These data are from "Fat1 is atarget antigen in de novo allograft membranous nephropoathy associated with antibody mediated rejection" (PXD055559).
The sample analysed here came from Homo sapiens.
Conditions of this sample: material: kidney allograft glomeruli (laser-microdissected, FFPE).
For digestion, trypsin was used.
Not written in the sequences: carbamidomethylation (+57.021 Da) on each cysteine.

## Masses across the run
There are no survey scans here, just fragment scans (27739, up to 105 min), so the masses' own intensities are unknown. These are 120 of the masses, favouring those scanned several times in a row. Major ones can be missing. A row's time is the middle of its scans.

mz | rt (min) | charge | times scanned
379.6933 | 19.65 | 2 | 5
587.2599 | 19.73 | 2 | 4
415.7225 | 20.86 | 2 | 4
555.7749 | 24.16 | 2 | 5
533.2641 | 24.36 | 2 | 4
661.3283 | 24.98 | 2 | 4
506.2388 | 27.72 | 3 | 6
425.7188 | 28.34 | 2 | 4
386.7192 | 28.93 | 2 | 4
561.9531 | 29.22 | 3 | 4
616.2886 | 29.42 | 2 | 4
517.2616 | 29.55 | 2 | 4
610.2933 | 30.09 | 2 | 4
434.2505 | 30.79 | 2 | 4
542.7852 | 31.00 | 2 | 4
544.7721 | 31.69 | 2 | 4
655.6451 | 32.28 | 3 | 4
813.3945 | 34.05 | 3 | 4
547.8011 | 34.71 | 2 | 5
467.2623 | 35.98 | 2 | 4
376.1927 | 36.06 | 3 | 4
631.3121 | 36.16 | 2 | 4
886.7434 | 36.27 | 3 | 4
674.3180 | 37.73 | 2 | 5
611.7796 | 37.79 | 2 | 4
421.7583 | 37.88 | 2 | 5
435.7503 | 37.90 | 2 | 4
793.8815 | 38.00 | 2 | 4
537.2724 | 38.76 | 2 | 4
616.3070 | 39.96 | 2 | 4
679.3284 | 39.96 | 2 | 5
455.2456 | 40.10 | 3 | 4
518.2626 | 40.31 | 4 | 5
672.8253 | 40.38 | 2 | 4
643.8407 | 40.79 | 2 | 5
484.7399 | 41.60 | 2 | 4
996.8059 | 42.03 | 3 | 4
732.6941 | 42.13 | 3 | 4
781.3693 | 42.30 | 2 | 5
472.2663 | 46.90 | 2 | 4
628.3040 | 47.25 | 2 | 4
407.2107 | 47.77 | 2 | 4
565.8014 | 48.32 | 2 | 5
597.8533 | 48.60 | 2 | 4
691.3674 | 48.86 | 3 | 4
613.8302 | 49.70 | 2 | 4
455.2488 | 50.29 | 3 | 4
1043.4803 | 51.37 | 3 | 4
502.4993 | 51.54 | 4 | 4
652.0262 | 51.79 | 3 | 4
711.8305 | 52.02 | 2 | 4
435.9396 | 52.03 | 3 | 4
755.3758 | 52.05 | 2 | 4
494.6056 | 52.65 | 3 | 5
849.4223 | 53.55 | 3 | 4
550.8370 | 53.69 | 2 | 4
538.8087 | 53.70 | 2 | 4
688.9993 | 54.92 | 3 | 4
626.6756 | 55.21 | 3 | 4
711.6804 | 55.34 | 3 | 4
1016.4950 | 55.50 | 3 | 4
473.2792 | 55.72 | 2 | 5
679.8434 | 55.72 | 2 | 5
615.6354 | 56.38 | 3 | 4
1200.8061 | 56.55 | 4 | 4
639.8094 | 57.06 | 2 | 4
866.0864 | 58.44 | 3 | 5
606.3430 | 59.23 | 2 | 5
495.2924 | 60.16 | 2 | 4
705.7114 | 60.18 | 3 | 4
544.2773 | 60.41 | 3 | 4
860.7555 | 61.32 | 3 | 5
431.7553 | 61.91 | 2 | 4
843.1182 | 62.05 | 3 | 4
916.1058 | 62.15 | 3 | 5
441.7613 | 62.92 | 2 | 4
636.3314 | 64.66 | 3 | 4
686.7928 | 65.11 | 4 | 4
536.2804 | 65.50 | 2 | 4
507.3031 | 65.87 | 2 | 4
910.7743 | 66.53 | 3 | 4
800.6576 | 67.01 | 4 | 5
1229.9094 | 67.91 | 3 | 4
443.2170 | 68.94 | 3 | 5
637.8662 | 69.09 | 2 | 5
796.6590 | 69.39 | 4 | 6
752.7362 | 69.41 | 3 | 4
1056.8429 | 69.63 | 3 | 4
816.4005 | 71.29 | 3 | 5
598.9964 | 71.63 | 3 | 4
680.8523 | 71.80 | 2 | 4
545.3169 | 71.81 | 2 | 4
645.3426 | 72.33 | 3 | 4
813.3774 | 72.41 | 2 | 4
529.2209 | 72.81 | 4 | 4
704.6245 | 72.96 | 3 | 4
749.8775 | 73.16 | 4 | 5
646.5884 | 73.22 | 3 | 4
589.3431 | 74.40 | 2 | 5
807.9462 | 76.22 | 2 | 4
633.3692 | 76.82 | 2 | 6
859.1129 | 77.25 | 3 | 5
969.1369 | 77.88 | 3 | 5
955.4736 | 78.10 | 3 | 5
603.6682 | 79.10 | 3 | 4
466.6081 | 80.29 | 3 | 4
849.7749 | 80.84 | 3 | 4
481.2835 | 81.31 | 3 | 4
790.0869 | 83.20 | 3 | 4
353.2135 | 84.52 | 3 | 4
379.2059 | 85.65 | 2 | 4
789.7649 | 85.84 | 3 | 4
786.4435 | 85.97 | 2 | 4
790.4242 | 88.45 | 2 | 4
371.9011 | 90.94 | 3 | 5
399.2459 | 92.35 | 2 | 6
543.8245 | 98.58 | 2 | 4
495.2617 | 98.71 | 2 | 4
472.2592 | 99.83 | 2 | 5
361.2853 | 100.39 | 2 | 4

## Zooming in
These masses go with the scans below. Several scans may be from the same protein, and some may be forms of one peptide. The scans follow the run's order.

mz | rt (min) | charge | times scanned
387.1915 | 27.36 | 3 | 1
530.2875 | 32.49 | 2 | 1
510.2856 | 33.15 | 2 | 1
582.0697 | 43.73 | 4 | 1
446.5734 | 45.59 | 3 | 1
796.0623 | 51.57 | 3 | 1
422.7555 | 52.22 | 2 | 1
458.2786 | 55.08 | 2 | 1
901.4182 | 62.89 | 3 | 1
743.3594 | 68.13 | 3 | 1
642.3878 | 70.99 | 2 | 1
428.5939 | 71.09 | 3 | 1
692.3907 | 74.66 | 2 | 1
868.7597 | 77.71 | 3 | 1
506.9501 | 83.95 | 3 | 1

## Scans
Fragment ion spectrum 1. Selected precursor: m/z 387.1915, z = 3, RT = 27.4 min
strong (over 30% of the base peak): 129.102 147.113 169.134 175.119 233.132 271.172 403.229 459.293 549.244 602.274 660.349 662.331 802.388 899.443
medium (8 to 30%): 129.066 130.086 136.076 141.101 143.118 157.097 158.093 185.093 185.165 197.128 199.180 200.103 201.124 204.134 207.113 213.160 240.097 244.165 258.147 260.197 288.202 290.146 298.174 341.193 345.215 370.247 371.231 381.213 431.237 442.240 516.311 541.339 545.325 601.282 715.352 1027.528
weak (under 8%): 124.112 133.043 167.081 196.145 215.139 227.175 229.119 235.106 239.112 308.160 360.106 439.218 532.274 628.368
Best hit: M(+15.99)IPSLCTHGK 99%
Source protein: Fibrillin-1 (FBN1, P35555)
Fragment ions: y1-H2O = 129.102; y1-NH3 = 130.086; immonium C(cam) = 133.043; y1 = 147.113; b2-CH4SO = 197.128; y2 = 204.134; a2 = 233.132; internal IPS = 298.174; y3 = 341.193; b4-CH4SO = 381.213; y4 = 442.240; y5 = 602.274; y6 = 715.352; y7 = 802.388; y8 = 899.443

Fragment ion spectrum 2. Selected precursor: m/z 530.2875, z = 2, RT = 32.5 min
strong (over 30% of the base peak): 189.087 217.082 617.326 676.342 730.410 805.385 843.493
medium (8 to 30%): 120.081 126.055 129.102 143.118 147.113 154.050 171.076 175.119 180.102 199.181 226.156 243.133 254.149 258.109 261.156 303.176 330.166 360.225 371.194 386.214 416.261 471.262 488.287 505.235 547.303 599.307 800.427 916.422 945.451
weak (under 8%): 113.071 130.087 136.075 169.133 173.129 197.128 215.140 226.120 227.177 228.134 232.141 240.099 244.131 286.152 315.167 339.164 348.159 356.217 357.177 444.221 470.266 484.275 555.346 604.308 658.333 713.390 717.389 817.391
Best hit: SELIEQVNK 99%
Source protein: Tubulointerstitial nephritis antigen (TINAG, Q9UJW2)
Fragment ions: y1-H2O = 129.102; y1-NH3 = 130.087; y1 = 147.113; a2 = 189.087; internal LI-CO = 199.181; internal EL-CO = 215.140; b2 = 217.082; internal LI = 227.177; internal QV = 228.134; internal EQ-H2O = 240.099; internal EL = 243.133; y2-NH3 = 244.131; internal EQ = 258.109; y2 = 261.156; b3 = 330.166; internal EQV-H2O = 339.164; internal ELI = 356.217; internal EQV = 357.177; y3 = 360.225; internal IEQ = 371.194; internal LIEQ = 484.275; y4 = 488.287; y5 = 617.326; y6-NH3 = 713.390; y6 = 730.410; y7 = 843.493

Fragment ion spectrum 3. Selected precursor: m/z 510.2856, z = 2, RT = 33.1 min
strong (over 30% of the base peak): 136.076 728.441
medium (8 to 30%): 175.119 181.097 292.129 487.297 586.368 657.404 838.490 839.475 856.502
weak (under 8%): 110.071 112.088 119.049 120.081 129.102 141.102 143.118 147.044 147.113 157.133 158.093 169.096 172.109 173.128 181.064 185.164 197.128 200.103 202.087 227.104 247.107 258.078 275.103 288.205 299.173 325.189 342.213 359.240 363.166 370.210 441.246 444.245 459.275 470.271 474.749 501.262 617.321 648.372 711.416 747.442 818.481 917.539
Best hit: YQAAVQALR 99%
Source protein: Serine hydroxymethyltransferase, cytosolic (SHMT1, P34896)
Fragment ions: immonium R-NH3 = 112.088; immonium Y = 136.076; y1-NH3 = 158.093; internal QA-CO = 172.109; y1 = 175.119; internal QA = 200.103; b2-NH3 = 275.103; y2 = 288.205; b2 = 292.129; internal AVQ = 299.173; y3-NH3 = 342.213; y3 = 359.240; b3 = 363.166; internal QAAV = 370.210; y4-NH3 = 470.271; y4 = 487.297; y5 = 586.368; y6 = 657.404; y7-NH3 = 711.416; y7 = 728.441; y8-NH3 = 839.475; y8 = 856.502

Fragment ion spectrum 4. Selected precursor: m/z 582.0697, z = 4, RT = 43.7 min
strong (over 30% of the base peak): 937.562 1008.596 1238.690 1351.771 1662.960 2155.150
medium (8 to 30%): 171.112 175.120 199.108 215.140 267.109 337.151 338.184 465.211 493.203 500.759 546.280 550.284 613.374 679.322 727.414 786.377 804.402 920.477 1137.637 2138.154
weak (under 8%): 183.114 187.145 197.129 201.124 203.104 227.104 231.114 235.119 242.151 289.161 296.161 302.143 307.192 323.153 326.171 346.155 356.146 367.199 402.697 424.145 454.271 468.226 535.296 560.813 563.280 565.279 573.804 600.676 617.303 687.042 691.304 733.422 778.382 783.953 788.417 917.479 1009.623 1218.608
Best hit: VAPEEHPTLLTEAPLNPK(+28.03)ANR 85%
Source protein: Actin, alpha cardiac muscle 1 (ACTC1, P68032) (or a close relative)
Fragment ions: b2 = 171.112; y1 = 175.120; internal TL-CO = 187.145; internal TL-H2O = 197.129; internal PT = 199.108; internal TL = 215.140; internal PE = 227.104; internal HP = 235.119; internal EH = 267.109; y2 = 289.161; y5(2+) = 307.192; b6-H2O(2+) = 323.153; internal PEE = 356.146; internal EHPT = 465.211; internal PEEH = 493.203; b10-H2O(2+) = 535.296; y10-NH3(2+) = 560.813; y16(3+) = 600.676; y5 = 613.374; internal PEEHPT = 691.304; y6 = 727.414; y8 = 937.562; y9 = 1008.596; y10 = 1137.637; y11 = 1238.690; y12 = 1351.771; y15 = 1662.960; y19-NH3 = 2138.154; y19 = 2155.150

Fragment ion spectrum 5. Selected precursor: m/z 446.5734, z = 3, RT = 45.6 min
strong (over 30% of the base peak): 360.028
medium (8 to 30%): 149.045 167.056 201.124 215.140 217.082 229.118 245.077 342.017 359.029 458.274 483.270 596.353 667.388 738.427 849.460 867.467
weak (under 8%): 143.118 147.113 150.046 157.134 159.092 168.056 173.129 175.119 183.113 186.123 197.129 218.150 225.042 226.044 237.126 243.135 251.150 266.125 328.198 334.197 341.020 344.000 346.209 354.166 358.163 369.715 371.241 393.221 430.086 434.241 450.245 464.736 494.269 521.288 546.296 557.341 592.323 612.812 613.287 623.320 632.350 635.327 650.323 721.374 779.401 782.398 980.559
Best hit: unknown

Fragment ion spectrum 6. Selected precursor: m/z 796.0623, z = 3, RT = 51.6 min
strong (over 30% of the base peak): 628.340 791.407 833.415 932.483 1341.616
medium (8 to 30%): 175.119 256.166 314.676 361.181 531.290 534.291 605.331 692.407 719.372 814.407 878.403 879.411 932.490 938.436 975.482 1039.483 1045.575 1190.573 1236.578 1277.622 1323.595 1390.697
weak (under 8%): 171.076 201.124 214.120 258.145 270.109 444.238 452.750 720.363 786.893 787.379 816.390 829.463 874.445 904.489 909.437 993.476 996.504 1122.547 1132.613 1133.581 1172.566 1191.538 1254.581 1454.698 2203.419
Best hit: K(+14.02)DLYANNVLSGGTTM(+15.99)YPGIADR 75% or KD(+14.02)LYANNVLSGGTTM(+15.99)YPGIADR 10%
The doubt is over which residue is modified.
Source protein: Actin, alpha cardiac muscle 1 (ACTC1, P68032) (or a close relative)
Fragment ions under the best match: y1 = 175.119; internal LS = 201.124; internal NV = 214.120; b2 = 258.145; y6(2+) = 314.676; y3 = 361.181; y5 = 531.290; b4 = 534.291; b5 = 605.331; y6 = 628.340; b6 = 719.372; y7 = 791.407; b7-NH3 = 816.390; b7 = 833.415; y8-CH4SO = 874.445; a8 = 904.489; b8 = 932.483; y8 = 938.436; y9 = 1039.483; b9 = 1045.575; y21(2+) = 1122.547; b10 = 1132.613; y12-H2O = 1236.578; y12 = 1254.581; y13-CH4SO = 1277.622; y13-H2O = 1323.595; y13 = 1341.616; y14-CH4SO = 1390.697; y14 = 1454.698

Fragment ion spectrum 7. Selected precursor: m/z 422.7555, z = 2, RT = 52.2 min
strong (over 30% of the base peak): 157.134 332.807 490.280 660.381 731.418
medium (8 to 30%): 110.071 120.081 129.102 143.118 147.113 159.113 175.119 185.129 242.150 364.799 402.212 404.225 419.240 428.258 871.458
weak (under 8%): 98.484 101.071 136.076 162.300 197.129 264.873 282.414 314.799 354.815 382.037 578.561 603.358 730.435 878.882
Best hit: LAGLAPFR 99%
Source protein: Exocyst complex component 3-like protein 2 (EXOC3L2, Q2M3D2)
Fragment ions: immonium F = 120.081; a2 = 157.134; y1 = 175.119; b2 = 185.129; b3 = 242.150; y3-NH3 = 402.212; y3 = 419.240; y4 = 490.280; y5 = 603.358; y6 = 660.381; y7 = 731.418

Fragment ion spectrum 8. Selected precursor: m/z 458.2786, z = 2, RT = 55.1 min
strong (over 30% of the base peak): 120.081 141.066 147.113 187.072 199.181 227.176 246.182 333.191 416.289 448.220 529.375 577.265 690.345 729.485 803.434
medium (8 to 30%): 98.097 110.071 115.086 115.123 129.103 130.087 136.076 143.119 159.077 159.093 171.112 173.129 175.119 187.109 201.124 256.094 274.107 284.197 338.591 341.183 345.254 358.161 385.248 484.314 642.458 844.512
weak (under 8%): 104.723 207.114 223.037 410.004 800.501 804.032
Best hit: ADSLLAVVK 99%
Source protein: Scaffold attachment factor B1 (SAFB, Q15424) (or a close relative)
Fragment ions: y1-H2O = 129.103; y1-NH3 = 130.087; y1 = 147.113; a2 = 159.077; b2 = 187.072; y2 = 246.182; b3-H2O = 256.094; b3 = 274.107; internal LAV = 284.197; y3 = 345.254; internal SLLA = 385.248; y4 = 416.289; y5 = 529.375; y6 = 642.458; y7 = 729.485; y8 = 844.512
Likely interfering peptide: ILIEDWK/2 at m/z 458.76, with b2 = 227.176; y2 = 333.191; y3 = 448.220; y4 = 577.265; y5 = 690.345; y6 = 803.434

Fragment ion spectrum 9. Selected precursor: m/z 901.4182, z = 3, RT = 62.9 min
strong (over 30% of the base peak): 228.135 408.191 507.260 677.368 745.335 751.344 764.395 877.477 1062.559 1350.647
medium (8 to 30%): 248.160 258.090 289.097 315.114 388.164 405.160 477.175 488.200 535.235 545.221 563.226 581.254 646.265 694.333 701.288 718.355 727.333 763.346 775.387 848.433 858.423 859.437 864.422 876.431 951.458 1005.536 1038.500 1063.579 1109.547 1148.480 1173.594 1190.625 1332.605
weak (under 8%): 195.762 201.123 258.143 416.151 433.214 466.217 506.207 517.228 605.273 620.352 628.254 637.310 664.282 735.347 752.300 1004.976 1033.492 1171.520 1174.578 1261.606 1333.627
Best hit: TGPCFTVISNQM(+15.99)CQGQLSGIVCTK 99%
Source protein: Fibrillin-1 (FBN1, P35555)
Fragment ions: internal TV = 201.123; a3 = 228.135; y2 = 248.160; internal PC = 258.090; internal LSG = 258.143; internal CQ = 289.097; internal GPC = 315.114; internal PCF = 405.160; y3 = 408.191; internal SNQM(+15.99) = 477.175; internal PCFT = 506.207; y4 = 507.260; a5 = 535.235; b5-H2O = 545.221; b5 = 563.226; internal PCFTV = 605.273; y5 = 620.352; b6-H2O = 646.265; b6 = 664.282; y6 = 677.368; internal PCFTVI = 718.355; a7 = 735.347; b7-H2O = 745.335; b7 = 763.346; y7 = 764.395; a8 = 848.433; b8-H2O = 858.423; b8 = 876.431; y8 = 877.477; y9 = 1005.536; y10 = 1062.559; y11-NH3 = 1173.594; y11 = 1190.625; y12-NH3 = 1333.627; y12 = 1350.647
Likely interfering peptide: GGGGSFGYSYGGGSGGGFSASSLGGGFGGGSR/3 at m/z 902.39, with y5 = 433.214; y9 = 751.344; y11 = 951.458; y12 = 1038.500

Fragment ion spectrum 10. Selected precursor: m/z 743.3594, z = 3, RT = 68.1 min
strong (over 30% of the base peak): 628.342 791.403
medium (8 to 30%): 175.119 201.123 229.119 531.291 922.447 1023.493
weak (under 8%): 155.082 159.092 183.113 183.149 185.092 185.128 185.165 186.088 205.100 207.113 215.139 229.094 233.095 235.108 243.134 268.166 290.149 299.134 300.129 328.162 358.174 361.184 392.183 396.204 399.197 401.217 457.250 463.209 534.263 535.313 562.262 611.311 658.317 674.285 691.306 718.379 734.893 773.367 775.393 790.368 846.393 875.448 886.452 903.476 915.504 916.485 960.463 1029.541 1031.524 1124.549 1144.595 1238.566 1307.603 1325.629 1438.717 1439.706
Best hit: DLYANNVLSGGTTMYPGIADR 99%
Source protein: Actin, alpha cardiac muscle 1 (ACTC1, P68032) (or a close relative)
Fragment ions: internal PG = 155.082; y1 = 175.119; internal IA = 185.128; internal AN = 186.088; a2 = 201.123; internal TM-CO = 205.100; internal YA-CO = 207.113; internal NN = 229.094; b2 = 229.119; internal TM = 233.095; internal YA = 235.108; internal PGI = 268.166; y2 = 290.149; internal ANN = 300.129; internal NNV = 328.162; y3 = 361.184; b3 = 392.183; y7(2+) = 396.204; internal ANNV = 399.197; y5 = 531.291; y6-NH3 = 611.311; y6 = 628.342; b6-NH3 = 674.285; b6 = 691.306; b7 = 790.368; y7 = 791.403; y8 = 922.447; y9 = 1023.493; y10 = 1124.549; y13-H2O = 1307.603; y13 = 1325.629; y14 = 1438.717

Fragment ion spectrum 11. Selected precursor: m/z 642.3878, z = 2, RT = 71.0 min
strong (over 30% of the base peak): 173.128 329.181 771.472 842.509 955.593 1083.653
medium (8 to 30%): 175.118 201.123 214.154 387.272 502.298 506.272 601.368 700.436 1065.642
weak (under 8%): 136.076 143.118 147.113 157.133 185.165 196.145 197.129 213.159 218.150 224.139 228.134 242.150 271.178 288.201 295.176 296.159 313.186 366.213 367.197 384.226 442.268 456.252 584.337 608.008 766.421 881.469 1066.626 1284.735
Best hit: TVQIAAVVDVIR 99%
Source protein: Prolactin-inducible protein (PIP, P12273)
Fragment ions: a2 = 173.128; y1 = 175.118; internal VI-CO = 185.165; b2 = 201.123; internal VI = 213.159; internal QI-CO = 214.154; internal VQ = 228.134; internal QI = 242.150; y2-NH3 = 271.178; y2 = 288.201; internal QIA = 313.186; b3 = 329.181; internal QIAA = 384.226; y3 = 387.272; b4 = 442.268; y4 = 502.298; b6 = 584.337; y5 = 601.368; y6 = 700.436; y7 = 771.472; y8 = 842.509; y9 = 955.593; y10-H2O = 1065.642; y10-NH3 = 1066.626; y10 = 1083.653

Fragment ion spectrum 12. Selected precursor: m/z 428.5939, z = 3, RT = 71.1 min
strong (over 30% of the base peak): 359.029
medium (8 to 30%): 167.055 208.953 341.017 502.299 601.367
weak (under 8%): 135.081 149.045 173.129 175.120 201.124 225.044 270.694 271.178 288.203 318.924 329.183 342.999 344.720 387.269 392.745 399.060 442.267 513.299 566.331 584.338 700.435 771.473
The same neutral mass as scan 11, at another charge and at about the same time. The peaks in common include that scan's b6, y1, y2, y3, y4, y5, y6 and y7.
Best hit: TVQIAAVVDVIR 99%
Source protein: Prolactin-inducible protein (PIP, P12273)
Fragment ions: a2 = 173.129; y1 = 175.120; b2 = 201.124; y2-NH3 = 271.178; y2 = 288.203; b3 = 329.183; y3 = 387.269; b4 = 442.267; y4 = 502.299; b5 = 513.299; b6-H2O = 566.331; b6 = 584.338; y5 = 601.367; y6 = 700.435; y7 = 771.473

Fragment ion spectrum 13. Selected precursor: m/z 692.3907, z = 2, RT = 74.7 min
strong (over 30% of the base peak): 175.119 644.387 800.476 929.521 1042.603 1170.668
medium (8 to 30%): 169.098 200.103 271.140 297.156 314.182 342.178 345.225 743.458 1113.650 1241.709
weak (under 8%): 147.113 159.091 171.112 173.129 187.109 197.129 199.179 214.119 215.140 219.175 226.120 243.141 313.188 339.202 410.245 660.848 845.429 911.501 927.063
Best hit: AAAGALEGVWLAVR 99%
Source protein: Protein crumbs homolog 2 (CRB2, Q5IJ48)
Fragment ions: immonium W = 159.091; internal AV = 171.112; y1 = 175.119; internal AAG = 200.103; b3 = 214.119; b4 = 271.140; internal AGAL = 313.188; a5 = 314.182; b5 = 342.178; y3 = 345.225; y5 = 644.387; y6 = 743.458; y7 = 800.476; y8-H2O = 911.501; y8 = 929.521; y9 = 1042.603; y10 = 1113.650; y11 = 1170.668; y12 = 1241.709

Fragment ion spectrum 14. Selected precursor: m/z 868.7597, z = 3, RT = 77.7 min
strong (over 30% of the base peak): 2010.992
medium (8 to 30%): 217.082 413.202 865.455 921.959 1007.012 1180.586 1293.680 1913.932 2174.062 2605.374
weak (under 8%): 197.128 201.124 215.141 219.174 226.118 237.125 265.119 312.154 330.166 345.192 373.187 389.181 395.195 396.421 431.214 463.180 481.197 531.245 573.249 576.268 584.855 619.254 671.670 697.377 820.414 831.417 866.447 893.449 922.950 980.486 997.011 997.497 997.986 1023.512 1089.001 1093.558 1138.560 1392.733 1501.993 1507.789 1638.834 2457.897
Best hit: TDITYPAGFMDVISIDK(+14.02)TGENFR 65% or TDITYPAGFMDVISIDKTGE(+14.02)NFR 15%
The doubt is over which residue is modified.
Source protein: Small ribosomal subunit protein eS4, X isoform (RPS4X, P62701)
Fragment ions under the best match: internal IT-H2O = 197.128; internal IS = 201.124; internal IT = 215.141; b2 = 217.082; internal PAG = 226.118; internal TY-CO = 237.125; internal TY = 265.119; b3-H2O = 312.154; b3 = 330.166; internal PAGF = 373.187; internal YPAG = 389.181; b4-H2O = 413.202; b4 = 431.214; b5-H2O = 576.268; internal PAGFMD = 619.254; y7 = 865.455; y15(2+) = 893.449; y16(2+) = 921.959; y8 = 980.486; y18-H2O(2+) = 997.011; y18-NH3(2+) = 997.497; y9 = 1093.558; y10 = 1180.586; y11 = 1293.680; y12 = 1392.733; y13 = 1507.789; y14 = 1638.834; y17 = 1913.932; y18 = 2010.992; y19 = 2174.062

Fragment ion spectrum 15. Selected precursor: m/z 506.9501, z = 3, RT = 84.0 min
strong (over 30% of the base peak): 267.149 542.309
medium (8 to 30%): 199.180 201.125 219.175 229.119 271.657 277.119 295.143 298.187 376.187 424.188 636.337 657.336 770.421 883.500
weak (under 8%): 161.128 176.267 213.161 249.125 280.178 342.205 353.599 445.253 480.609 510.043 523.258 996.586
Best hit: no reliable match

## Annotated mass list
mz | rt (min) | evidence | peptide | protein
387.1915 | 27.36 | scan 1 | M(+15.99)IPSLCTHGK | FBN1
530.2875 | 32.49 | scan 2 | SELIEQVNK | TINAG
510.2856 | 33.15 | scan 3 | YQAAVQALR | SHMT1
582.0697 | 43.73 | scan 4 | VAPEEHPTLLTEAPLNPK(+28.03)ANR | ACTC1 (or a close relative)
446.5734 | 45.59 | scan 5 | unknown | -
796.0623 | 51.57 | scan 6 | K(+14.02)DLYANNVLSGGTTM(+15.99)YPGIADR (site uncertain) | ACTC1 (or a close relative)
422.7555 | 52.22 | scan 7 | LAGLAPFR | EXOC3L2
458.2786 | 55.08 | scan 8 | ADSLLAVVK | SAFB (or a close relative)
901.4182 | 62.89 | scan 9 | TGPCFTVISNQM(+15.99)CQGQLSGIVCTK | FBN1
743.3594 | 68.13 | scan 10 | DLYANNVLSGGTTMYPGIADR | ACTC1 (or a close relative)
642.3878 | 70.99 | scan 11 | TVQIAAVVDVIR | PIP
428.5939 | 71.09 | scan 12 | TVQIAAVVDVIR | PIP
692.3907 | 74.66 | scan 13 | AAAGALEGVWLAVR | CRB2
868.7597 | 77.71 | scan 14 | TDITYPAGFMDVISIDK(+14.02)TGENFR (site uncertain) | RPS4X
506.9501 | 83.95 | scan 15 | unknown | -

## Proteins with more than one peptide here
- Scans 1 and 9: 2 peptides of Fibrillin-1 (FBN1, P35555). These scans cover residues 183-206 and 1034-1043 of its 2871 residues.
- Scans 4, 6 and 10: 3 peptides of Actin, alpha cardiac muscle 1 (ACTC1, P68032). These scans cover residues 98-118 and 293-314 of its 377 residues. Each could also come from a close relative.